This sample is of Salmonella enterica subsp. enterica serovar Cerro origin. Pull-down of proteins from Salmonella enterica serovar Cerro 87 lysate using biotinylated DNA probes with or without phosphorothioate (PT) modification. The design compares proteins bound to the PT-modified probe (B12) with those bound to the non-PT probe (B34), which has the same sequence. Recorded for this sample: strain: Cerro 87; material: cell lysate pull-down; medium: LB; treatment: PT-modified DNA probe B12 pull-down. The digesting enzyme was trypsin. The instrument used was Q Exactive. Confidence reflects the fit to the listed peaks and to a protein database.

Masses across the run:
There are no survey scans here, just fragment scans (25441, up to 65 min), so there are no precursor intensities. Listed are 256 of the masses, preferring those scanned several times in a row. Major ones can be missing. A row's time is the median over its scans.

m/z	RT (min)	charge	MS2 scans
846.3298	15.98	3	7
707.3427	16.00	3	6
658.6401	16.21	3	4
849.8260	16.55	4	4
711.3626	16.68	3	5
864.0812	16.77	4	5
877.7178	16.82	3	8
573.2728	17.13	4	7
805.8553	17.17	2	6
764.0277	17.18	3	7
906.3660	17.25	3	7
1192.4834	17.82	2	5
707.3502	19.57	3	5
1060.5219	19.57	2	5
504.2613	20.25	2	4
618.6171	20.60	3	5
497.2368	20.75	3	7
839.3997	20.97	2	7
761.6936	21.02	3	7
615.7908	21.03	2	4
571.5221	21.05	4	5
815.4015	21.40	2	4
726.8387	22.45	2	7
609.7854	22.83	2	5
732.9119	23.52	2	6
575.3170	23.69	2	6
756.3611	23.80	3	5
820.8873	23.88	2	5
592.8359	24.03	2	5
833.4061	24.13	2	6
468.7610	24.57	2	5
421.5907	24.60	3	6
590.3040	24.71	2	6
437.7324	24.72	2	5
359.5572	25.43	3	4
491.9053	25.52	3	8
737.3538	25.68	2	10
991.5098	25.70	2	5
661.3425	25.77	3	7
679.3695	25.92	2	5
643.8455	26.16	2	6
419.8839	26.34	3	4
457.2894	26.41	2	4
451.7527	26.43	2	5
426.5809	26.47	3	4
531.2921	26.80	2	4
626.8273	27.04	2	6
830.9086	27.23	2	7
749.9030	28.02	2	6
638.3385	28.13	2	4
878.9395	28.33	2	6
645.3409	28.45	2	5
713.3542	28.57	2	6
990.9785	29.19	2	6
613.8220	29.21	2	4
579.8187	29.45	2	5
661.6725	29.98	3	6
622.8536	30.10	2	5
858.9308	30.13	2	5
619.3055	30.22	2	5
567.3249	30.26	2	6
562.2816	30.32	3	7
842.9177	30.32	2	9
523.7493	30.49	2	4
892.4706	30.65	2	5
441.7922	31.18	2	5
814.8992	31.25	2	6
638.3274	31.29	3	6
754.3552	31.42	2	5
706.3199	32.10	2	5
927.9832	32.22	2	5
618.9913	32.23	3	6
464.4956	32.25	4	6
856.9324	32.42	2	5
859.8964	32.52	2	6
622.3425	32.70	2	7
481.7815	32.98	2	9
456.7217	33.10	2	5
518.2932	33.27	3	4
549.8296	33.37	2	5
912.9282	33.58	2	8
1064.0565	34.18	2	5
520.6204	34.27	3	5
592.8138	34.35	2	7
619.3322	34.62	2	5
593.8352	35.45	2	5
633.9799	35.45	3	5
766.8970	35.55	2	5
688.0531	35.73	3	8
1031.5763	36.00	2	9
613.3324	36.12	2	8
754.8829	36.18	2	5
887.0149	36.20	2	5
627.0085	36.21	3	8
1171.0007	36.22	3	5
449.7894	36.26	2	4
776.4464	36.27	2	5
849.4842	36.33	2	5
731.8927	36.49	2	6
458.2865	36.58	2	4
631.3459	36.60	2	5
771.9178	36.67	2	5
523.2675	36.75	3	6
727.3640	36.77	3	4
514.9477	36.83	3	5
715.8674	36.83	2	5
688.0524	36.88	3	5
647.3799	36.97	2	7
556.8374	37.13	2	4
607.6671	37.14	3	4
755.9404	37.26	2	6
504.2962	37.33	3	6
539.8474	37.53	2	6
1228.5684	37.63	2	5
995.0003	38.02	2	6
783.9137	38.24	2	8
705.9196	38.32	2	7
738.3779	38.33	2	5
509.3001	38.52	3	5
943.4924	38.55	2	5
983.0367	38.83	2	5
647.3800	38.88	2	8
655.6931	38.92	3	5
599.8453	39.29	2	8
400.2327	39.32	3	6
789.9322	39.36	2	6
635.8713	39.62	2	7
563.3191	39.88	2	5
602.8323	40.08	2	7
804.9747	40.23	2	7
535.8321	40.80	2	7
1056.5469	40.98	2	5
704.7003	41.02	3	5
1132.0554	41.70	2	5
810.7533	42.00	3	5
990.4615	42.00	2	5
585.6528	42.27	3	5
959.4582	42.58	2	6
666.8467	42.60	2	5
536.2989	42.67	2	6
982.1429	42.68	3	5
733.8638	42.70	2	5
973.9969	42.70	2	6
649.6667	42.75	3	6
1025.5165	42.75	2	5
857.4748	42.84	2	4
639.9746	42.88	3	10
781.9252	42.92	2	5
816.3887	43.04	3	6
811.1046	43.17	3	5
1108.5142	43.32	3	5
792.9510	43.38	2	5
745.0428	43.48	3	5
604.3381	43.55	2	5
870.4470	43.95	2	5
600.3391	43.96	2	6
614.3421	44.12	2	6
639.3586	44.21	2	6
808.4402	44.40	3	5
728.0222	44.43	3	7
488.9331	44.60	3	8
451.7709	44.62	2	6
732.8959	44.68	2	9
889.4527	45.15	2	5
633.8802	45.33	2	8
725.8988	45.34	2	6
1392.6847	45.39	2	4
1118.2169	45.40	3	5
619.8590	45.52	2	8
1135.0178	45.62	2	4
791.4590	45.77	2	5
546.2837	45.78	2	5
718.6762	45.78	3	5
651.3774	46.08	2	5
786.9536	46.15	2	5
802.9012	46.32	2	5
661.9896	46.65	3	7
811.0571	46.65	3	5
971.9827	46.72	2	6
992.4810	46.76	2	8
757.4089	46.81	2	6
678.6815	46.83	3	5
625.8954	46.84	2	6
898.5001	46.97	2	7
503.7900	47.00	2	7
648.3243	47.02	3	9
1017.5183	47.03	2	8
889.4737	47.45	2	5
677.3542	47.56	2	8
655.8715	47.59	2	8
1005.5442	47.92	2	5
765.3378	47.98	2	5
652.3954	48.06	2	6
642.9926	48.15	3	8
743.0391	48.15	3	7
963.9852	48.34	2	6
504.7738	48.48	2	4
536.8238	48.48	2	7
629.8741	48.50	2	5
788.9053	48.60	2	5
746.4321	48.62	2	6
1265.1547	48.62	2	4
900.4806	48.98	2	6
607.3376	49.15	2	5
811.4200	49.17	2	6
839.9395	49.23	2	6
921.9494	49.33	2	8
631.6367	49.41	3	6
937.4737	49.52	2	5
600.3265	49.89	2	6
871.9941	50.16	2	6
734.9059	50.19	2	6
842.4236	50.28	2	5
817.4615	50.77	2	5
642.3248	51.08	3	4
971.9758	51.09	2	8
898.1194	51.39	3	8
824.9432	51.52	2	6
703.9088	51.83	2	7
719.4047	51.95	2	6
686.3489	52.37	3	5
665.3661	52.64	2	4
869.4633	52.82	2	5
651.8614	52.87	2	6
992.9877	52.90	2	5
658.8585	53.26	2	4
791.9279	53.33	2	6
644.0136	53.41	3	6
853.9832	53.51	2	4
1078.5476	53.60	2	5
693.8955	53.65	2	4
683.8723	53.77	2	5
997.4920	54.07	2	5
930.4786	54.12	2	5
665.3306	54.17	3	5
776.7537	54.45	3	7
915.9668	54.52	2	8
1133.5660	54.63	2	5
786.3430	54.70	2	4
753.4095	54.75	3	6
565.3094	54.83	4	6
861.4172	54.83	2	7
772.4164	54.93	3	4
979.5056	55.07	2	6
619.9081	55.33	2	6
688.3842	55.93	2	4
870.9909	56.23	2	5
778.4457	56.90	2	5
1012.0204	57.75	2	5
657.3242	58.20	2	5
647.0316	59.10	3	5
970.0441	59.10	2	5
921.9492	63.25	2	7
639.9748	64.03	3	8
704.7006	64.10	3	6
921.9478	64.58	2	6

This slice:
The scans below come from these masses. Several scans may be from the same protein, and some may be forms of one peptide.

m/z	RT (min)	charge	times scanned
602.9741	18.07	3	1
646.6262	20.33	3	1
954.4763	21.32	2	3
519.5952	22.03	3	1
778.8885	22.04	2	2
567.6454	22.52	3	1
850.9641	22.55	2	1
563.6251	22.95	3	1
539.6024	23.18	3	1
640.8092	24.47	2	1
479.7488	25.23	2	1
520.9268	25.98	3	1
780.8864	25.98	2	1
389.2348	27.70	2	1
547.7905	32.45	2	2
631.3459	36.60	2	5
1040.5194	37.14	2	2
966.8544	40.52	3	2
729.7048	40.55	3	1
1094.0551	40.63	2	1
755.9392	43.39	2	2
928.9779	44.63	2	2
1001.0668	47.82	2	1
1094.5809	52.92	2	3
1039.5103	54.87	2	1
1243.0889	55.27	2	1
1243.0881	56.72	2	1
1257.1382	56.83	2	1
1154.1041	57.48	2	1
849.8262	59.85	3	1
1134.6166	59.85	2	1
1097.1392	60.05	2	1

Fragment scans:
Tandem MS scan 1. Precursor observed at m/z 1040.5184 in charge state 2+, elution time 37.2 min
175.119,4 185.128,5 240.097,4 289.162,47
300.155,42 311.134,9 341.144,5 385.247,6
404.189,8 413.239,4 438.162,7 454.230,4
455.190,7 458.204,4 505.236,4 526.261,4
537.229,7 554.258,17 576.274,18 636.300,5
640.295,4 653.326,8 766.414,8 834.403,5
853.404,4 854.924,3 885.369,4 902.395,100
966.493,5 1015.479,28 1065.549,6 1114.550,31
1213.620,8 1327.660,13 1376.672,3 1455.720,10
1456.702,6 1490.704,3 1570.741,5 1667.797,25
Assignment: no confident match

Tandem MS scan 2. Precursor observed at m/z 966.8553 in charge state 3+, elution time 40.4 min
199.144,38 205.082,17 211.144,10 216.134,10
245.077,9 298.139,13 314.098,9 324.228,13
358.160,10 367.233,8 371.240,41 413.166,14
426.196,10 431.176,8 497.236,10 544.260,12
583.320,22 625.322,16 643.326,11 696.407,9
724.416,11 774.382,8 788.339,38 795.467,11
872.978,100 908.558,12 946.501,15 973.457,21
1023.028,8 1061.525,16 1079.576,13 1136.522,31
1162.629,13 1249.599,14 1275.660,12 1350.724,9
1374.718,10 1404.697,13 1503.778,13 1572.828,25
Assignment: VVIDESVIAGQSKPLLIYGKPEAQASGE
Estimated probability: 0.90
From: ATP-dependent Clp protease ATP-binding subunit ClpX (clpX, Q8ZRC0)
Assigned peaks: 199.144: b2; 205.082: y2; 298.139: internal PEA; 324.228: internal PLL; 358.160: internal IDE; 426.196: internal PEAQ; 431.176: internal DESV; 497.236: internal PEAQA; 625.322: b6-H2O; 643.326: b6; 788.339: y8; 973.457: y10; 1136.522: y11; 1249.599: y12; 1572.828: y15

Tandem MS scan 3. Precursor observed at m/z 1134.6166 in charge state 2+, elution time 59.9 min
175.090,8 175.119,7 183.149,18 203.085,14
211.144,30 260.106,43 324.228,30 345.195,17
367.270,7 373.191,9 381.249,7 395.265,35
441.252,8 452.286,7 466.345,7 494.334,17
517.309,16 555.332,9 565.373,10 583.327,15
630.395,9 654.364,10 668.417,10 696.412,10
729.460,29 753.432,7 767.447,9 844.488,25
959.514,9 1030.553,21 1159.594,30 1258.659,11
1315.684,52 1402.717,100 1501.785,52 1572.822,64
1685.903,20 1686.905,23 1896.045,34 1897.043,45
Assignment: AMGLPLLAVSGVEADDVIGTLAR
Estimated probability: 0.99
From: DNA polymerase I (polA, Q9F173)
Assigned peaks: 175.090: a2; 175.119: y1; 183.149: internal LP-CO; 203.085: b2; 211.144: internal LP; 260.106: b3; 324.228: internal LPL; 345.195: a4; 373.191: b4; 381.249: internal GLPL; 395.265: internal PLLA; 494.334: internal PLLAV; 517.309: y5; 555.332: a6; 583.327: b6; 630.395: y6; 668.417: a7; 696.412: b7; 729.460: y7; 767.447: b8; 844.488: y8; 959.514: y9; 1030.553: y10; 1159.594: y11; 1258.659: y12; 1315.684: y13; 1402.717: y14; 1501.785: y15; 1572.822: y16; 1685.903: y17; 1686.905: y17 isotope; 1896.045: y19; 1897.043: y19 isotope

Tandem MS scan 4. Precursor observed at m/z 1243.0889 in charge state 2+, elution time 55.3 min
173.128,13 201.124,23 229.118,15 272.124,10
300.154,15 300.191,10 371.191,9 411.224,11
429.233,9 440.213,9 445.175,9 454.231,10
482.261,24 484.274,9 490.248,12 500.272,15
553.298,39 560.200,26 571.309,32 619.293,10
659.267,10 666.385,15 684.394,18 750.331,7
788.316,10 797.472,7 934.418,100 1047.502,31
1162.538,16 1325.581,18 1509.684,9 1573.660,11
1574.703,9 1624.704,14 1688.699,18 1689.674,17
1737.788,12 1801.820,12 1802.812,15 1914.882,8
Assignment: SIVEAALLDTM(ox)YDLPSMEDVEK
Estimated probability: 0.99
From: ATP-dependent Clp protease ATP-binding subunit ClpX (clpX, Q8ZRC0)
Assigned peaks: 173.128: a2; 201.124: b2; 229.118: internal VE; 272.124: internal EAA; 300.154: internal VEA; 300.191: b3; 371.191: internal VEAA; 411.224: b4-H2O; 429.233: b4; 445.175: internal PSME; 482.261: b5-H2O; 490.248: y4; 500.272: b5; 553.298: b6-H2O; 560.200: internal PSMED; 571.309: b6; 619.293: y5; 659.267: internal PSMEDV; 666.385: b7-H2O; 684.394: b7; 750.331: y6; 797.472: b8; 934.418: y8; 1047.502: y9; 1162.538: y10; 1325.581: y11; 1509.684: y13-CH4SO; 1573.660: y13; 1624.704: y14-CH4SO; 1688.699: y14; 1737.788: y15-CH4SO; 1914.882: y16

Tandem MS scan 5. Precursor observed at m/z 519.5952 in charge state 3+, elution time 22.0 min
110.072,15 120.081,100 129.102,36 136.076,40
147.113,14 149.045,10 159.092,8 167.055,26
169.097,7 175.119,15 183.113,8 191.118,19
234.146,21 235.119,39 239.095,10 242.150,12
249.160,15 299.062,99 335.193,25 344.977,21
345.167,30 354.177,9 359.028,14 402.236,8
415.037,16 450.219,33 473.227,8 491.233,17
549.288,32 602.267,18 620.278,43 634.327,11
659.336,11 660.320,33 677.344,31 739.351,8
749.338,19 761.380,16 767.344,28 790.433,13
Assignment: HPQQEFLQVDTSK
Estimated probability: 0.99
From: ATP-dependent Clp protease ATP-binding subunit ClpX (clpX, Q8ZRC0)
Assigned peaks: 110.072: imm. H; 120.081: imm. F; 129.102: y1-H2O; 147.113: y1; 159.092: y3-H2O++; 234.146: y2; 235.119: b2; 242.150: internal LQ; 335.193: y3; 345.167: b3-H2O; 354.177: internal PQQ; 450.219: y4; 473.227: b4-H2O; 491.233: b4; 549.288: y5; 602.267: b5-H2O; 620.278: b5; 659.336: y6-H2O; 660.320: y6-NH3; 677.344: y6; 739.351: a6; 749.338: b6-H2O; 767.344: b6; 790.433: y7

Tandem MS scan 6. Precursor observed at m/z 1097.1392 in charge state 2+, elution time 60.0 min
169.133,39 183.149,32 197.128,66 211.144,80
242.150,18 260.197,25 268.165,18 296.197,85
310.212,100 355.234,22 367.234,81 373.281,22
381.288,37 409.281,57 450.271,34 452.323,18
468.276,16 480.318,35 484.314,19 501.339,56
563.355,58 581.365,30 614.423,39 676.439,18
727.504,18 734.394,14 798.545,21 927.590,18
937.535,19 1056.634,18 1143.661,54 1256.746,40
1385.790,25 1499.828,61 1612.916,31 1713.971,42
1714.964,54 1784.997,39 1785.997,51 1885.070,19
Assignment: LPVVATLNELSEEALIQILK
Estimated probability: 0.99
From: ATP-dependent Clp protease ATP-binding subunit ClpX (clpX, Q8ZRC0)
Assigned peaks: 169.133: internal PV-CO; 183.149: a2; 197.128: internal PV; 211.144: b2; 242.150: internal IQ; 260.197: y2; 296.197: internal PVV; 310.212: b3; 355.234: internal LIQ; 367.234: internal PVVA; 373.281: y3; 381.288: a4; 409.281: b4; 452.323: a5; 480.318: b5; 484.314: y4-NH3; 501.339: y4; 563.355: b6-H2O; 581.365: b6; 614.423: y5; 676.439: b7-H2O; 727.504: y6; 798.545: y7; 927.590: y8; 937.535: b9; 1056.634: y9; 1143.661: y10; 1256.746: y11; 1385.790: y12; 1499.828: y13; 1612.916: y14; 1713.971: y15; 1714.964: y15 isotope; 1784.997: y16; 1785.997: y16 isotope

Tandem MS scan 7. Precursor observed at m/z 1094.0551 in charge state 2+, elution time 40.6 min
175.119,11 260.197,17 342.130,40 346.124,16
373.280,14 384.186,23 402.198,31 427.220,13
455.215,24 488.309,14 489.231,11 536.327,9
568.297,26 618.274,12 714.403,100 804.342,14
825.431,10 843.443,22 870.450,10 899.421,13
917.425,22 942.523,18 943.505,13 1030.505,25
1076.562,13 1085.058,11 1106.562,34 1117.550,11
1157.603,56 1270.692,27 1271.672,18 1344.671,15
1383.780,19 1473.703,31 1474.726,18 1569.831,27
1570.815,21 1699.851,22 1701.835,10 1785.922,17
Assignment: SDKASEGELLSQVEPEDLIK
Estimated probability: 0.99
From: ATP-dependent Clp protease ATP-binding subunit ClpX (clpX, Q8ZRC0)
Assigned peaks: 260.197: y2; 342.130: internal PED; 373.280: y3; 384.186: b4-H2O; 402.198: b4; 455.215: internal VEPE; 488.309: y4; 489.231: b5; 568.297: internal PEDLI; 618.274: b6; 714.403: y6; 804.342: b8; 825.431: y7-H2O; 843.443: y7; 899.421: b9-H2O; 917.425: b9; 942.523: y8; 1030.505: b10; 1085.058: precursor-H2O++; 1117.550: b11; 1157.603: y10; 1270.692: y11; 1344.671: b13; 1383.780: y12; 1473.703: b14; 1569.831: y14; 1785.922: y16

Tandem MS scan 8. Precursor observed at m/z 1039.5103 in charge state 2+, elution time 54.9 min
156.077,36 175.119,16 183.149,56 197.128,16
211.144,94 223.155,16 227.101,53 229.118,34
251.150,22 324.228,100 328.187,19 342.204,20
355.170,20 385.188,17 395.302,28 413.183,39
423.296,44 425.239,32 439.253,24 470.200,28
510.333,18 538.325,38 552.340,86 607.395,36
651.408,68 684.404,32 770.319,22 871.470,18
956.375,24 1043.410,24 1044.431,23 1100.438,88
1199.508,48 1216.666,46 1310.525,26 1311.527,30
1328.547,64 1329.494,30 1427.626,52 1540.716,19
Assignment: IDVPLLVEVGSGENWDQAH
Estimated probability: 0.99
From: DNA polymerase I (polA, Q9F173)
Assigned peaks: 156.077: y1; 183.149: internal PL-CO; 197.128: internal VP; 211.144: internal PL; 229.118: b2; 324.228: internal PLL; 328.187: b3; 342.204: internal LVE; 355.170: y3; 423.296: internal VPLL; 425.239: b4; 470.200: y4; 538.325: b5; 552.340: internal PLLVE; 651.408: b6; 770.319: y6; 956.375: y8; 1043.410: y9; 1100.438: y10; 1199.508: y11; 1310.525: y12-H2O; 1311.527: y12-NH3; 1328.547: y12; 1427.626: y13; 1540.716: y14

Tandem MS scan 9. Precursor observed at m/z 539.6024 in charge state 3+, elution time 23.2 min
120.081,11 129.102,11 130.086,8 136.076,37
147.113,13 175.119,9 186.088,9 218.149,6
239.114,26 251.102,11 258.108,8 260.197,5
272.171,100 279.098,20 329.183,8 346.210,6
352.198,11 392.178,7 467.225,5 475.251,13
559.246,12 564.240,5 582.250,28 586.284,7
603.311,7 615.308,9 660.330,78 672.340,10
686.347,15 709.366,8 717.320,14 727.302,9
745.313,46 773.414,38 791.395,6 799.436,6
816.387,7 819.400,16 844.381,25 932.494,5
Assignment: THLDDYVIGQEQAK
Estimated probability: 0.99
From: ATP-dependent Clp protease ATP-binding subunit ClpX (clpX, Q8ZRC0)
Assigned peaks: 129.102: y1-H2O; 130.086: y1-NH3; 136.076: imm. Y; 147.113: y1; 186.088: internal GQ; 218.149: y2; 239.114: b2; 251.102: internal DY-CO; 258.108: internal QE; 279.098: internal DY; 329.183: y3-NH3; 346.210: y3; 352.198: b3; 467.225: b4; 475.251: y4; 564.240: b5-H2O; 582.250: b5; 586.284: y5-NH3; 603.311: y5; 660.330: y6; 717.320: a6; 727.302: b6-H2O; 745.313: b6; 773.414: y7; 816.387: a7; 844.381: b7

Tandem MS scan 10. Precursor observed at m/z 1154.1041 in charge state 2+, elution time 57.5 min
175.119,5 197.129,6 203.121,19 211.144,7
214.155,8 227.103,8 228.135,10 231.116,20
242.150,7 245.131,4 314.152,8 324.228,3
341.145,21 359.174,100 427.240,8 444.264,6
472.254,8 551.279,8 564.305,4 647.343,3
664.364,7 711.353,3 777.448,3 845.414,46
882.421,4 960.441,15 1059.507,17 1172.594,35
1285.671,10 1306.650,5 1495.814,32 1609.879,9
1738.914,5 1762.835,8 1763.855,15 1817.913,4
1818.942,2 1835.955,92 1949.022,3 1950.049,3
Assignment: MVQIPENPLILVDGSSYLYR
Estimated probability: 0.99
From: DNA polymerase I (polA, Q9F173)
Assigned peaks: 175.119: y1; 203.121: a2; 211.144: internal IP; 214.155: internal QI-CO; 227.103: internal PE; 228.135: internal VQ; 231.116: b2; 242.150: internal QI; 324.228: internal PLI; 341.145: internal PEN; 359.174: b3; 444.264: a4; 472.254: b4; 551.279: internal PENPL; 664.364: internal PENPLI; 845.414: y7; 960.441: y8; 1059.507: y9; 1172.594: y10; 1285.671: y11; 1495.814: y13; 1738.914: y15; 1818.942: y16-NH3; 1835.955: y16; 1949.022: y17

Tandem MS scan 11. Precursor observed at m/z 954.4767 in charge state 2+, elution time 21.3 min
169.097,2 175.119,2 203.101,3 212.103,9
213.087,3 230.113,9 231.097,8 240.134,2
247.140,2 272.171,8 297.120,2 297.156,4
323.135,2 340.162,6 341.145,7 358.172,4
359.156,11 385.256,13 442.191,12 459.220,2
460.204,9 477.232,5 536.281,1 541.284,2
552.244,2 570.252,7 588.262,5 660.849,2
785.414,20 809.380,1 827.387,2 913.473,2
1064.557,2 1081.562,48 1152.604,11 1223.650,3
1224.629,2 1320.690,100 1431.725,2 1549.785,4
Assignment: TEQTQPAAPAQPTSDIPR
Estimated probability: 0.99
From: Protein-export membrane protein SecG (secG, A0A3Y7HCN7)
Assigned peaks: 169.097: internal PA; 175.119: y1; 203.101: a2; 212.103: internal QT-H2O; 213.087: b2-H2O; 230.113: internal QT; 231.097: b2; 240.134: internal PAA; 272.171: y2; 297.156: internal QPA; 340.162: internal QTQ-H2O; 341.145: b3-H2O; 358.172: internal QTQ; 359.156: b3; 385.256: y3; 442.191: b4-H2O; 460.204: b4; 536.281: internal PAAPAQ; 541.284: y10++; 570.252: b5-H2O; 588.262: b5; 660.849: y13++; 785.414: y7; 809.380: b8-H2O; 827.387: b8; 913.473: y8; 1081.562: y10; 1152.604: y11; 1320.690: y13; 1431.725: y14-NH3; 1549.785: y15

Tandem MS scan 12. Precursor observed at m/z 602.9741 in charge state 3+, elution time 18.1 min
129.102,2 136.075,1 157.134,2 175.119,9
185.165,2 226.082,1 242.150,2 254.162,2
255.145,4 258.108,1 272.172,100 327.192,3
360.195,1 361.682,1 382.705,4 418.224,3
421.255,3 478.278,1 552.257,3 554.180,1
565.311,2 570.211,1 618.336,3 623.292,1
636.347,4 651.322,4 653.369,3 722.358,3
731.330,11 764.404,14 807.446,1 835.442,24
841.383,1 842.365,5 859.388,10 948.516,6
Assignment: IVAHGSAQALQENTDPR
Estimated probability: 0.99
From: Intermembrane phospholipid transport system ATP-binding protein MlaF (mlaF, A0A2T9Q7H0)
Assigned peaks: 175.119: y1; 185.165: a2; 242.150: internal LQ; 254.162: y2-H2O; 255.145: y2-NH3; 258.108: internal QE; 272.172: y2; 382.705: b8++; 418.224: b9++; 421.255: b4; 478.278: b5; 565.311: b6; 618.336: b7-H2O; 636.347: b7; 731.330: y6; 764.404: b8; 807.446: a9; 835.442: b9; 841.383: y7-H2O; 842.365: y7-NH3; 859.388: y7; 948.516: b10

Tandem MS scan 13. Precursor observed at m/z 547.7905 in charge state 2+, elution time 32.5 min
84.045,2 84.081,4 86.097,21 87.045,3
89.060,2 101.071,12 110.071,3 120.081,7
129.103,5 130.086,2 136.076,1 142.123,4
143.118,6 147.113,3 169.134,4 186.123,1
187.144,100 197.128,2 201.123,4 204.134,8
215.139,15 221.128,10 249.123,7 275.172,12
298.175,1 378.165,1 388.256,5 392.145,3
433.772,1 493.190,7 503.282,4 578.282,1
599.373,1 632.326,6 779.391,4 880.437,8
Assignment: TITFEDIAGK
Estimated probability: 0.99
From: DNA polymerase I (polA, Q9F173)
Assigned peaks: 84.045: imm. E-H2O; 84.081: imm. K-NH3; 86.097: imm. L/I; 120.081: imm. F; 129.103: y1-H2O; 130.086: y1-NH3; 147.113: y1; 186.123: y2-H2O; 187.144: a2; 197.128: b2-H2O; 204.134: y2; 215.139: b2; 221.128: internal TF-CO; 249.123: internal TF; 275.172: y3; 298.175: b3-H2O; 378.165: internal TFE; 388.256: y4; 392.145: internal FED; 493.190: internal TFED; 503.282: y5; 632.326: y6; 779.391: y7; 880.437: y8

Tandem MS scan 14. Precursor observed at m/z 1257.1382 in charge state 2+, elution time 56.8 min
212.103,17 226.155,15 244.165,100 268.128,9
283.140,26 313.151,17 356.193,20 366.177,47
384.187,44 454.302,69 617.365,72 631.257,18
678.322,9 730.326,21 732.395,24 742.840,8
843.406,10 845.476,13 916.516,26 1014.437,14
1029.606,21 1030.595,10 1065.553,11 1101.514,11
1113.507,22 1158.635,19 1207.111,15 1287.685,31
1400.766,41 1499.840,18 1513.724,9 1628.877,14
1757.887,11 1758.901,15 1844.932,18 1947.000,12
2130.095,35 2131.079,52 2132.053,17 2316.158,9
Assignment: TPGGAPSTSEEVLEELALDYPLPK
Estimated probability: 0.99
From: DNA polymerase I (polA, Q9F173)
Assigned peaks: 212.103: internal PGG; 226.155: y2-H2O; 244.165: y2; 283.140: internal PGGA; 313.151: b4; 356.193: a5; 366.177: b5-H2O; 384.187: b5; 454.302: y4; 617.365: y5; 631.257: internal PSTSEE; 732.395: y6; 845.476: y7; 916.516: y8; 1014.437: b11; 1029.606: y9; 1065.553: y19++; 1113.507: b12; 1158.635: y10; 1287.685: y11; 1400.766: y12; 1499.840: y13; 1628.877: y14; 2130.095: y19

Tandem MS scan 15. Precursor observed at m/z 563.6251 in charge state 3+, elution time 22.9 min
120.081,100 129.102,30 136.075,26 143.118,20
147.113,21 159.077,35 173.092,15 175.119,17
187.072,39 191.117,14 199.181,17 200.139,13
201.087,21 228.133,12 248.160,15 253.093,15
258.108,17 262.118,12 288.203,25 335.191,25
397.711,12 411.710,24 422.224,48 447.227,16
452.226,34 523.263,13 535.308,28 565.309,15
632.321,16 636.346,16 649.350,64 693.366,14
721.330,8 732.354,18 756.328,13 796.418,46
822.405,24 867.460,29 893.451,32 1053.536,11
Assignment: KAHDIAGEAFNLSSTK
Estimated probability: 0.50
Not ruled out: KAHDLAGEAFNLSSTK 0.50
From: DNA polymerase I (polA, Q9F173)
Assigned peaks, assuming the first: 120.081: imm. F; 129.102: y1-H2O; 147.113: y1; 159.077: internal GE-CO; 173.092: internal EA-CO; 187.072: internal GE; 200.139: b2; 201.087: internal EA; 228.133: internal NL; 248.160: y2; 253.093: internal HD; 258.108: internal AGE; 262.118: internal FN; 335.191: y3; 411.710: b8++; 422.224: y4; 447.227: b9++; 452.226: b4; 535.308: y5; 565.309: b5; 632.321: y6-NH3; 636.346: b6; 649.350: y6; 693.366: b7; 796.418: y7; 822.405: b8; 867.460: y8; 893.451: b9

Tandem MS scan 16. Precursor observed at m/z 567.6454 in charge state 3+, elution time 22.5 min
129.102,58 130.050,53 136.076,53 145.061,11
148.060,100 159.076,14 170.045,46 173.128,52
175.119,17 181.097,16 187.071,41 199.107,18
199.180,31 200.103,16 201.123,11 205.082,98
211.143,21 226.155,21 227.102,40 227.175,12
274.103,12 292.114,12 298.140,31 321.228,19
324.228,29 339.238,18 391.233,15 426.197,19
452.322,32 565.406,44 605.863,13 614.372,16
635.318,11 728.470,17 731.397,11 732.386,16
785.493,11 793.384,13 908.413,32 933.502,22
Assignment: KPLLIYGKPEAQASGE
Estimated probability: 0.99
From: ATP-dependent Clp protease ATP-binding subunit ClpX (clpX, Q8ZRC0)
Assigned peaks: 130.050: y1-H2O; 136.076: imm. Y; 145.061: internal SG; 148.060: y1; 159.076: internal AS; 187.071: y2-H2O; 199.107: internal PE-CO; 199.180: internal LL-CO; 200.103: internal AQ; 205.082: y2; 211.143: internal PL; 226.155: b2; 227.102: internal PE; 227.175: internal LL; 274.103: y3-H2O; 292.114: y3; 298.140: internal PEA; 321.228: b3-H2O; 324.228: internal PLL; 339.238: b3; 426.197: internal PEAQ; 452.322: b4; 565.406: b5; 605.863: b11++; 728.470: b6; 785.493: b7

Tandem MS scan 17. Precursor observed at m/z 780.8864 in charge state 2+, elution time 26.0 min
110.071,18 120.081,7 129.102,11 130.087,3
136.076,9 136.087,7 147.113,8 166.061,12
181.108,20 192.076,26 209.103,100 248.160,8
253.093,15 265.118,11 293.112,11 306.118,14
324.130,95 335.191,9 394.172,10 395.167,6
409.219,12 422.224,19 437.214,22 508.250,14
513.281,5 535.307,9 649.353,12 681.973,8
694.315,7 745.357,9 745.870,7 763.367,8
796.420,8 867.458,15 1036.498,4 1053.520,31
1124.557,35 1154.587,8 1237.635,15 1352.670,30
Assignment: AHDIAGEAFNLSSTK
Estimated probability: 0.50
Not ruled out: AHDLAGEAFNLSSTK 0.50
From: DNA polymerase I (polA, Q9F173)
Assigned peaks, assuming the first: 110.071: imm. H; 120.081: imm. F; 129.102: y1-H2O; 130.087: y1-NH3; 147.113: y1; 181.108: a2; 209.103: b2; 248.160: y2; 253.093: internal HD; 306.118: b3-H2O; 324.130: b3; 335.191: y3; 409.219: a4; 422.224: y4; 437.214: b4; 508.250: b5; 535.307: y5; 649.353: y6; 694.315: b7; 796.420: y7; 867.458: y8; 1036.498: y10-NH3; 1053.520: y10; 1124.557: y11; 1237.635: y12; 1352.670: y13

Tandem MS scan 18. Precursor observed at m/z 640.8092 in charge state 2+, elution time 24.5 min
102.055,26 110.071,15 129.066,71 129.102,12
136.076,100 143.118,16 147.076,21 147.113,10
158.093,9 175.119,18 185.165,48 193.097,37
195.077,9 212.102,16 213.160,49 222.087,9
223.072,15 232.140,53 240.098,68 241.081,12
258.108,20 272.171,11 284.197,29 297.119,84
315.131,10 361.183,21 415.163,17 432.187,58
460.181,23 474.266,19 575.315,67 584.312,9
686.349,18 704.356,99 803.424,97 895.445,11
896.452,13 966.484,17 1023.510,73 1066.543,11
Assignment: EQGYVETLEGR
Estimated probability: 0.99
From: DNA polymerase I (polA, Q9F173)
Assigned peaks: 102.055: a1; 136.076: imm. Y; 158.093: y1-NH3; 175.119: y1; 232.140: y2; 240.098: b2-H2O; 241.081: b2-NH3; 258.108: b2; 297.119: b3-H2O; 315.131: b3; 361.183: y3; 460.181: b4-H2O; 474.266: y4; 575.315: y5; 686.349: y6-H2O; 704.356: y6; 803.424: y7; 966.484: y8; 1023.510: y9

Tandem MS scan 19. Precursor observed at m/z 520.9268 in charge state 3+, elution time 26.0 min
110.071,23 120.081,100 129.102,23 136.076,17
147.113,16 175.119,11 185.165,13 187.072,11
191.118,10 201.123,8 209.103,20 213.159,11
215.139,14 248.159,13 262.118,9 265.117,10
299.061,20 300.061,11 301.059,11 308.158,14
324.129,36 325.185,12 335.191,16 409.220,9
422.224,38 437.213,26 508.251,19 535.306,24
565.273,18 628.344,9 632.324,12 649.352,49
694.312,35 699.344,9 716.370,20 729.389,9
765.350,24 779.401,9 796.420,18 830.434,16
Assignment: AHDIAGEAFNLSSTK
Estimated probability: 0.50
Not ruled out: AHDLAGEAFNLSSTK 0.50
From: DNA polymerase I (polA, Q9F173)
Assigned peaks, assuming the first: 110.071: imm. H; 120.081: imm. F; 129.102: y1-H2O; 147.113: y1; 187.072: internal GE; 201.123: internal LS; 209.103: b2; 248.159: y2; 262.118: internal FN; 324.129: b3; 335.191: y3; 409.220: a4; 422.224: y4; 437.213: b4; 508.251: b5; 535.306: y5; 565.273: b6; 632.324: y6-NH3; 649.352: y6; 694.312: b7; 765.350: b8; 779.401: y7-NH3; 796.420: y7

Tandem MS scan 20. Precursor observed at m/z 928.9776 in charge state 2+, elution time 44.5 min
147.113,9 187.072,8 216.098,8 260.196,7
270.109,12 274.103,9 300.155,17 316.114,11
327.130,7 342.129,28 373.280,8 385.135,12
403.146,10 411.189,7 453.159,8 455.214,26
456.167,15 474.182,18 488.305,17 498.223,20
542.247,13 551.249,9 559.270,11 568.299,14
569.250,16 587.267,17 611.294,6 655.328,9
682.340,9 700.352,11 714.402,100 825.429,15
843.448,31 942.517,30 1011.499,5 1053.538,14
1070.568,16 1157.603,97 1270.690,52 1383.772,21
Compared with scan 7, the neutral mass is about 330.15 Da lighter. Recurring here: that scan's y3, y4, y6, y7, y8, y10, y11 and y12. Moved by the same mass: scan 7's b8 to 474.182 (b5 here), b9 to 587.267 (b6 here), b10 to 700.352 (b7 here).
Assignment: ASEGELLSQVEPEDLIK
Estimated probability: 0.99
From: ATP-dependent Clp protease ATP-binding subunit ClpX (clpX, Q8ZRC0)
Assigned peaks: 147.113: y1; 187.072: internal EG; 216.098: internal SQ; 260.196: y2; 270.109: b3-H2O; 274.103: internal SEG; 300.155: internal GEL; 316.114: internal EGE; 327.130: b4-H2O; 342.129: internal PED; 373.280: y3; 403.146: internal SEGE; 455.214: internal VEPE; 456.167: b5-H2O; 474.182: b5; 488.305: y4; 559.270: a6; 568.299: internal PEDLI; 569.250: b6-H2O; 587.267: b6; 682.340: b7-H2O; 700.352: b7; 714.402: y6; 825.429: y7-H2O; 843.448: y7; 942.517: y8; 1053.538: y9-NH3; 1070.568: y9; 1157.603: y10; 1270.690: y11; 1383.772: y12

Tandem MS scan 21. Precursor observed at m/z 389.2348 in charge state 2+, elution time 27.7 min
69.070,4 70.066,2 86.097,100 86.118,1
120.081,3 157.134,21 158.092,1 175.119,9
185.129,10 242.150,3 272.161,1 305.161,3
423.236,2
Assignment: IAGLTFR
Estimated probability: 0.45
From: DNA polymerase I (polA, Q9F173), if the peptide is right
Assigned peaks: 86.097: imm. L/I; 120.081: imm. F; 157.134: a2; 158.092: y1-NH3; 175.119: y1; 185.129: b2; 242.150: b3; 272.161: internal GLT; 305.161: y2-NH3; 423.236: y3

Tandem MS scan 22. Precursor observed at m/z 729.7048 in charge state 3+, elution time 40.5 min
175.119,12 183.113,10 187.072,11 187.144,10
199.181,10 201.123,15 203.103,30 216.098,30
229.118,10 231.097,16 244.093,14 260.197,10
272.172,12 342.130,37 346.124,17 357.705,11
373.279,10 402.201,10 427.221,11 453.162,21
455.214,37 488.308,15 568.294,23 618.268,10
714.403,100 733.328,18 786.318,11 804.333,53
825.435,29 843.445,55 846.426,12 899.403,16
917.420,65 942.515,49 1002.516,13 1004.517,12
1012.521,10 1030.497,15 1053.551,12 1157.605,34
Same neutral mass as scan 7, at another charge and at about the same time. The peaks in common include that scan's b10, y2, y3, y4, y6, y7, y8 and y10.
Assignment: SDKASEGELLSQVEPEDLIK
Estimated probability: 0.99
From: ATP-dependent Clp protease ATP-binding subunit ClpX (clpX, Q8ZRC0)
Assigned peaks: 183.113: internal LS-H2O; 187.072: internal EG; 187.144: y3++; 201.123: internal LS; 216.098: internal SQ; 229.118: internal VE; 260.197: y2; 342.130: internal PED; 357.705: y6++; 373.279: y3; 402.201: b4; 455.214: internal VEPE; 488.308: y4; 568.294: internal PEDLI; 618.268: b6; 714.403: y6; 786.318: b8-H2O; 804.333: b8; 825.435: y7-H2O; 843.445: y7; 899.403: b9-H2O; 917.420: b9; 942.515: y8; 1002.516: a10; 1030.497: b10; 1053.551: y9-NH3; 1157.605: y10

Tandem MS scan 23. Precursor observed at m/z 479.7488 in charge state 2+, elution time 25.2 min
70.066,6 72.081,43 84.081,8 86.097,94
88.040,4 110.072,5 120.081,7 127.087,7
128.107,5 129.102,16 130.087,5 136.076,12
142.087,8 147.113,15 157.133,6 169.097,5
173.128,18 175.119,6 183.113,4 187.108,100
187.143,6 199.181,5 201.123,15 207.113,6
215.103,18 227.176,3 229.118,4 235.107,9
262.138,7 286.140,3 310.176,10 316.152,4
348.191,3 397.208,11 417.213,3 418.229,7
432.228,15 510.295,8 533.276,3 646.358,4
Assignment: DVAYLSYK
Estimated probability: 0.99
From: DNA polymerase I (polA, Q9F173)
Assigned peaks: 72.081: imm. V; 84.081: imm. K-NH3; 86.097: imm. L/I; 88.040: a1; 129.102: y1-H2O; 130.087: y1-NH3; 136.076: imm. Y; 147.113: y1; 173.128: internal LS-CO; 183.113: internal LS-H2O; 187.108: a2; 201.123: internal LS; 207.113: internal AY-CO; 215.103: b2; 235.107: internal AY; 286.140: b3; 310.176: y2; 348.191: internal AYL; 397.208: y3; 510.295: y4

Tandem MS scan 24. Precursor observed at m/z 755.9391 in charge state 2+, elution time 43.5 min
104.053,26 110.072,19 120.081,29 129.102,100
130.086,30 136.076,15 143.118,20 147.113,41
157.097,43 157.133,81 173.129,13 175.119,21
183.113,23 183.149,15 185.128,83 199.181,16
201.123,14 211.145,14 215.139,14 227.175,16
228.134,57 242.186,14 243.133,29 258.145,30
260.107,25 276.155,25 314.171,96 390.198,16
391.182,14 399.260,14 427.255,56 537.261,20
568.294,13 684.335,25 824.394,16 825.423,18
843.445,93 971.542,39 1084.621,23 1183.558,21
Assignment: ALELLKPLLEDEK
Estimated probability: 0.99
From: DNA polymerase I (polA, Q9F173)
Assigned peaks: 129.102: y1-H2O; 130.086: y1-NH3; 147.113: y1; 157.133: a2; 183.149: internal PL-CO; 185.128: b2; 199.181: internal LL-CO; 211.145: internal PL; 215.139: internal LE-CO; 227.175: internal LL; 242.186: internal LK; 243.133: internal LE; 258.145: y2-H2O; 276.155: y2; 314.171: b3; 391.182: y3; 399.260: a4; 427.255: b4; 568.294: internal PLLED; 843.445: y7; 971.542: y8; 1084.621: y9
Likely interfering peptide: VGAVDGDIVFFGADK/2 at m/z 755.38, with 157.097: b2; 228.134: b3; 390.198: y4; 684.335: y6; 1183.558: y11

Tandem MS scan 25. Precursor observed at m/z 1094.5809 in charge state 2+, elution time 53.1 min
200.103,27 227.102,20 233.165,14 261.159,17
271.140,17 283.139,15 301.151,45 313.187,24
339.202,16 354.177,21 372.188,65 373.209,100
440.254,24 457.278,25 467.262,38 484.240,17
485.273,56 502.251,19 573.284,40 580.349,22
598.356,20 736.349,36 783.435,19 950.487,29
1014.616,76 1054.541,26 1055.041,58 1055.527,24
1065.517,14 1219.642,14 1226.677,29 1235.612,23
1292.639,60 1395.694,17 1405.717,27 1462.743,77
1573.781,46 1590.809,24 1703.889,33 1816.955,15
Assignment: TAQALLQGLGGLDTLYAEPEK
Estimated probability: 0.99
From: DNA polymerase I (polA, Q9F173)
Assigned peaks: 200.103: internal AQ; 227.102: internal EP; 271.140: internal AQA; 283.139: b3-H2O; 301.151: b3; 313.187: internal QAL; 354.177: b4-H2O; 372.188: b4; 373.209: y3; 457.278: a5; 467.262: b5-H2O; 484.240: y4-H2O; 485.273: b5; 502.251: y4; 573.284: y5; 580.349: b6-H2O; 598.356: b6; 736.349: y6; 783.435: b8; 950.487: y8; 1065.517: y9; 1235.612: y11; 1292.639: y12; 1405.717: y13; 1462.743: y14; 1573.781: y15-NH3; 1590.809: y15; 1703.889: y16; 1816.955: y17

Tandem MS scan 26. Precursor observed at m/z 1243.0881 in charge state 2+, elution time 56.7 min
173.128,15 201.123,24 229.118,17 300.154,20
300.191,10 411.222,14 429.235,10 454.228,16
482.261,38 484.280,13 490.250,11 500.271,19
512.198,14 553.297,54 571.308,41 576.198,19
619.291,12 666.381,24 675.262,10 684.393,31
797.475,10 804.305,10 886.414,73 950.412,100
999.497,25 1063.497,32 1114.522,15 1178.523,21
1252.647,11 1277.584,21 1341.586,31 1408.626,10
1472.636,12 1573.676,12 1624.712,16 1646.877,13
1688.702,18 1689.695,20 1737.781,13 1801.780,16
The same precursor as scan 4. A modification may sit on another residue here, which would move the fragments between the two sites. The peaks in common include scan 4's b5, b6, b7, b8, y4, y5, y13 and y14.
Assignment: SIVEAALLDTMYDLPSM(ox)EDVEK
Estimated probability: 0.99
From: ATP-dependent Clp protease ATP-binding subunit ClpX (clpX, Q8ZRC0)
Assigned peaks: 173.128: a2; 201.123: b2; 229.118: internal VE; 300.154: internal VEA; 300.191: b3; 411.222: b4-H2O; 429.235: b4; 482.261: b5-H2O; 490.250: y4; 500.271: b5; 553.297: b6-H2O; 571.308: b6; 576.198: internal PSM(ox)ED; 619.291: y5; 666.381: b7-H2O; 675.262: internal PSM(ox)EDV; 684.393: b7; 797.475: b8; 886.414: y8-CH4SO; 950.412: y8; 999.497: y9-CH4SO; 1063.497: y9; 1114.522: y10-CH4SO; 1178.523: y10; 1277.584: y11-CH4SO; 1341.586: y11; 1408.626: y12-CH4SO; 1472.636: y12; 1573.676: y13; 1624.712: y14-CH4SO; 1688.702: y14; 1689.695: y14 isotope; 1737.781: y15-CH4SO; 1801.780: y15

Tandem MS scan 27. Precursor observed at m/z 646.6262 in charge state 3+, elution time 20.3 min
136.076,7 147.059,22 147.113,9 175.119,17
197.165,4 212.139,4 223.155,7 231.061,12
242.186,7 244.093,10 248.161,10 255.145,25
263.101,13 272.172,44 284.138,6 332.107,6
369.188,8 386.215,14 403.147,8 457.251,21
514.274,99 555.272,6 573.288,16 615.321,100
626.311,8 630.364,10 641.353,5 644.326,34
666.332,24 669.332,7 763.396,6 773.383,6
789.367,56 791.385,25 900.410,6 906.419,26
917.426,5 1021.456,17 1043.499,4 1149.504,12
Assignment: no confident match

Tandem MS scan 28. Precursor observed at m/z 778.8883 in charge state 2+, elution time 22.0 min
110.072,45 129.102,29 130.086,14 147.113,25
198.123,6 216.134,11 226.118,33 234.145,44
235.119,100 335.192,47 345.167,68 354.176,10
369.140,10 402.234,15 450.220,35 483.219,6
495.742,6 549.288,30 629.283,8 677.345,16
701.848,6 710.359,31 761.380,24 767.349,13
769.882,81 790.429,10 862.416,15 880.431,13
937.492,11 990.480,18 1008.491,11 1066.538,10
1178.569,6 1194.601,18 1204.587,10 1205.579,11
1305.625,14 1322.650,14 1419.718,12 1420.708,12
The same neutral mass as scan 5, in a different charge state and at about the same time. Recurring here: scan 5's b6, y1, y2, y3, y4, y5, y6 and y7.
Assignment: HPQQEFLQVDTSK
Estimated probability: 0.99
From: ATP-dependent Clp protease ATP-binding subunit ClpX (clpX, Q8ZRC0)
Assigned peaks: 110.072: imm. H; 129.102: y1-H2O; 130.086: y1-NH3; 147.113: y1; 198.123: internal PQ-CO; 216.134: y2-H2O; 226.118: internal PQ; 234.145: y2; 235.119: b2; 335.192: y3; 345.167: b3-H2O; 354.176: internal PQQ; 450.220: y4; 483.219: internal PQQE; 495.742: b8-H2O++; 549.288: y5; 677.345: y6; 701.848: y12-NH3++; 710.359: y12++; 767.349: b6; 769.882: precursor-H2O++; 790.429: y7; 862.416: b7-H2O; 880.431: b7; 937.492: y8; 990.480: b8-H2O; 1008.491: b8; 1066.538: y9; 1194.601: y10; 1305.625: b11-H2O; 1322.650: y11; 1419.718: y12

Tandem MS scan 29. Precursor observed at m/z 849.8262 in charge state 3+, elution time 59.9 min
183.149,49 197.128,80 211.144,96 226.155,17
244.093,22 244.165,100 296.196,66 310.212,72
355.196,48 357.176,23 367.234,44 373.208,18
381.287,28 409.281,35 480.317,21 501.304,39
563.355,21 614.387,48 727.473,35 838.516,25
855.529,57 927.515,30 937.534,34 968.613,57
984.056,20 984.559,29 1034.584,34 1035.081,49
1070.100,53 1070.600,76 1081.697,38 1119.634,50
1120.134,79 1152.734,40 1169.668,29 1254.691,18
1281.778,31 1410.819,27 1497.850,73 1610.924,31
Relative to scan 6, this peptide measures about 354.19 Da heavier. Shared peaks include that scan's b2, b3, b4, b5 and b9. Shifted by that mass: that scan's y2 to 614.387 (y5 here), y3 to 727.473 (y6 here), y4 to 855.529 (y7 here), y5 to 968.613 (y8 here), y6 to 1081.697 (y9 here).
Assignment: LPVVATLNELSEEALIQILKEPK
Estimated probability: 0.99
From: ATP-dependent Clp protease ATP-binding subunit ClpX (clpX, Q8ZRC0)
Assigned peaks: 183.149: a2; 197.128: internal PV; 211.144: b2; 226.155: y2-H2O; 244.093: internal NE; 244.165: y2; 296.196: internal PVV; 310.212: b3; 355.196: y3-H2O; 357.176: internal LNE; 367.234: internal PVVA; 373.208: y3; 381.287: a4; 409.281: b4; 480.317: b5; 501.304: y4; 563.355: b6-H2O; 614.387: y5; 727.473: y6; 855.529: y7; 927.515: y16++; 937.534: b9; 968.613: y8; 984.056: y17++; 984.559: y17++ isotope; 1034.584: y18++; 1035.081: y18++ isotope; 1070.100: y19++; 1070.600: y19++ isotope; 1081.697: y9; 1119.634: y20++; 1120.134: y20++ isotope; 1152.734: y10; 1281.778: y11; 1410.819: y12; 1497.850: y13; 1610.924: y14

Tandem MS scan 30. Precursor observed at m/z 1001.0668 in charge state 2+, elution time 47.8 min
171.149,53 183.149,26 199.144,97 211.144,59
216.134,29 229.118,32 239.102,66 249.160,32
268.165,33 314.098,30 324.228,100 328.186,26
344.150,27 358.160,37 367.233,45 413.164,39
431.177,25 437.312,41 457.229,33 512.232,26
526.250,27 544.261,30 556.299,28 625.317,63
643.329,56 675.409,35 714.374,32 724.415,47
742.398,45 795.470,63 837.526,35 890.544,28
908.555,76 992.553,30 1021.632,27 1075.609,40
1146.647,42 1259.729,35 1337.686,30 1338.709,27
Compared with scan 2, this peptide measures about 897.43 Da lighter. The peaks in common include that scan's b2 and b6. Shifted by that mass: that scan's y11 to 239.102 (y2 here), y15 to 675.409 (y6 here).
Assignment: VVIDESVIAGQSKPLLIYG
Estimated probability: 0.99
From: ATP-dependent Clp protease ATP-binding subunit ClpX (clpX, Q8ZRC0)
Assigned peaks: 171.149: a2; 199.144: b2; 239.102: y2; 324.228: internal PLL; 328.186: internal VID; 358.160: internal IDE; 431.177: internal DESV; 437.312: internal PLLI; 457.229: internal VIDE; 556.299: b5; 625.317: b6-H2O; 643.329: b6; 675.409: y6; 742.398: b7; 890.544: y8; 992.553: precursor-NH3++; 1075.609: y10; 1146.647: y11; 1259.729: y12

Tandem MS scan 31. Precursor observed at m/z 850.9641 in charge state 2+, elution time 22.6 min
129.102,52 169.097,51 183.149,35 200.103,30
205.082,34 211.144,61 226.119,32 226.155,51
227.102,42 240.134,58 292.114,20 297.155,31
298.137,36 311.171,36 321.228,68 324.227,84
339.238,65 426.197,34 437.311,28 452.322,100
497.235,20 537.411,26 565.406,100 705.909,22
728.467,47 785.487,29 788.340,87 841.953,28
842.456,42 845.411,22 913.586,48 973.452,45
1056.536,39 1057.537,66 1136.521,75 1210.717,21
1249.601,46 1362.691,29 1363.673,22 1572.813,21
Same neutral mass as scan 16, at another charge and at about the same time. Recurring here: scan 16's b2, b3, b4, b5, b6, b7, y2 and y3.
Assignment: KPLLIYGKPEAQASGE
Estimated probability: 0.99
From: ATP-dependent Clp protease ATP-binding subunit ClpX (clpX, Q8ZRC0)
Assigned peaks: 183.149: internal PL-CO; 200.103: internal AQ; 205.082: y2; 211.144: internal PL; 226.155: b2; 227.102: internal PE; 292.114: y3; 298.137: internal PEA; 321.228: b3-H2O; 324.227: internal PLL; 339.238: b3; 426.197: internal PEAQ; 437.311: internal PLLI; 452.322: b4; 497.235: internal PEAQA; 537.411: a5; 565.406: b5; 728.467: b6; 785.487: b7; 788.340: y8; 841.953: precursor-H2O++; 842.456: precursor-NH3++; 913.586: b8; 973.452: y10; 1136.521: y11; 1210.717: b11; 1249.601: y12; 1362.691: y13; 1572.813: y15

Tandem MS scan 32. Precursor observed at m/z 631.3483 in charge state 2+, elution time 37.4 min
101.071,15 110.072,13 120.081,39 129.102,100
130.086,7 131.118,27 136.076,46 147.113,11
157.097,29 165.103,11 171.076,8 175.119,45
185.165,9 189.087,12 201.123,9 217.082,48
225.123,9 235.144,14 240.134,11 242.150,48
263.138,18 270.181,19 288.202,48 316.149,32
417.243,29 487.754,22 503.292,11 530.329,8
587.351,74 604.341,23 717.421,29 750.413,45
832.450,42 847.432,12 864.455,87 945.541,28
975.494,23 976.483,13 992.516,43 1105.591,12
Assignment: GVLQNYGIELR
Estimated probability: 0.99
From: DNA polymerase I (polA, Q9F173)
Assigned peaks: 101.071: imm. Q; 129.102: a2; 136.076: imm. Y; 157.097: b2; 175.119: y1; 242.150: internal LQ; 270.181: b3; 288.202: y2; 417.243: y3; 487.754: y8-H2O++; 530.329: y4; 587.351: y5; 750.413: y6; 847.432: y7-NH3; 864.455: y7; 975.494: y8-NH3; 992.516: y8; 1105.591: y9

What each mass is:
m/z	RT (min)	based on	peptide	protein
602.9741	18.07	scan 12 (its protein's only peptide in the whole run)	IVAHGSAQALQENTDPR	mlaF (rests on one peptide)
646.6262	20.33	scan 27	unknown	-
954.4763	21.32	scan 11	TEQTQPAAPAQPTSDIPR	secG
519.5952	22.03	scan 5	HPQQEFLQVDTSK	clpX
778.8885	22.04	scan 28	HPQQEFLQVDTSK	clpX
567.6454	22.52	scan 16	KPLLIYGKPEAQASGE	clpX
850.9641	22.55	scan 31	KPLLIYGKPEAQASGE	clpX
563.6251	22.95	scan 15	KAHDIAGEAFNLSSTK (I or L uncertain)	polA
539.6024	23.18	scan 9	THLDDYVIGQEQAK	clpX
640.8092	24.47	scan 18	EQGYVETLEGR	polA
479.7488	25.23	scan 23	DVAYLSYK	polA
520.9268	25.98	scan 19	AHDIAGEAFNLSSTK (I or L uncertain)	polA
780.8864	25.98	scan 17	AHDIAGEAFNLSSTK (I or L uncertain)	polA
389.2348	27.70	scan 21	IAGLTFR (only a guess)	polA, if the peptide is right
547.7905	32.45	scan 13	TITFEDIAGK	polA
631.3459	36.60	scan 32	GVLQNYGIELR	polA
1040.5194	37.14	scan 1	unknown	-
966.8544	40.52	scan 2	VVIDESVIAGQSKPLLIYGKPEAQASGE	clpX
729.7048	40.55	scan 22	SDKASEGELLSQVEPEDLIK	clpX
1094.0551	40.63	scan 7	SDKASEGELLSQVEPEDLIK	clpX
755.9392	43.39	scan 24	ALELLKPLLEDEK	polA
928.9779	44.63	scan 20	ASEGELLSQVEPEDLIK	clpX
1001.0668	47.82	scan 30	VVIDESVIAGQSKPLLIYG	clpX
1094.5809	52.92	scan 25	TAQALLQGLGGLDTLYAEPEK	polA
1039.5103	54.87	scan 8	IDVPLLVEVGSGENWDQAH	polA
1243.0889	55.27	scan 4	SIVEAALLDTM(ox)YDLPSMEDVEK	clpX
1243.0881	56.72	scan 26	SIVEAALLDTMYDLPSM(ox)EDVEK	clpX
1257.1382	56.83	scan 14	TPGGAPSTSEEVLEELALDYPLPK	polA
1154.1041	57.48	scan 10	MVQIPENPLILVDGSSYLYR	polA
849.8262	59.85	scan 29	LPVVATLNELSEEALIQILKEPK	clpX
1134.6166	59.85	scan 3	AMGLPLLAVSGVEADDVIGTLAR	polA
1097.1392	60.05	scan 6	LPVVATLNELSEEALIQILK	clpX

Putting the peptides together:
- Scans 2, 4, 5, 6, 7, 9, 16, 20, 22, 26, 28, 29, 30 and 31: 10 peptides of ATP-dependent Clp protease ATP-binding subunit ClpX (clpX, Q8ZRC0). These scans cover residues 72-85, 230-242, 278-297, 308-330 and 374-423 of its 423 residues.
- Scans 3, 8, 10, 13, 14, 15, 17, 18, 19, 23, 24, 25 and 32: 12 peptides of DNA polymerase I (polA, Q9F173). These scans cover residues 1-20, 101-123, 200-220, 241-248, 401-413, 426-436, 470-479, 569-584, 602-625, 811-821 and 910-928 of its 928 residues. Scan 21 may belong here too.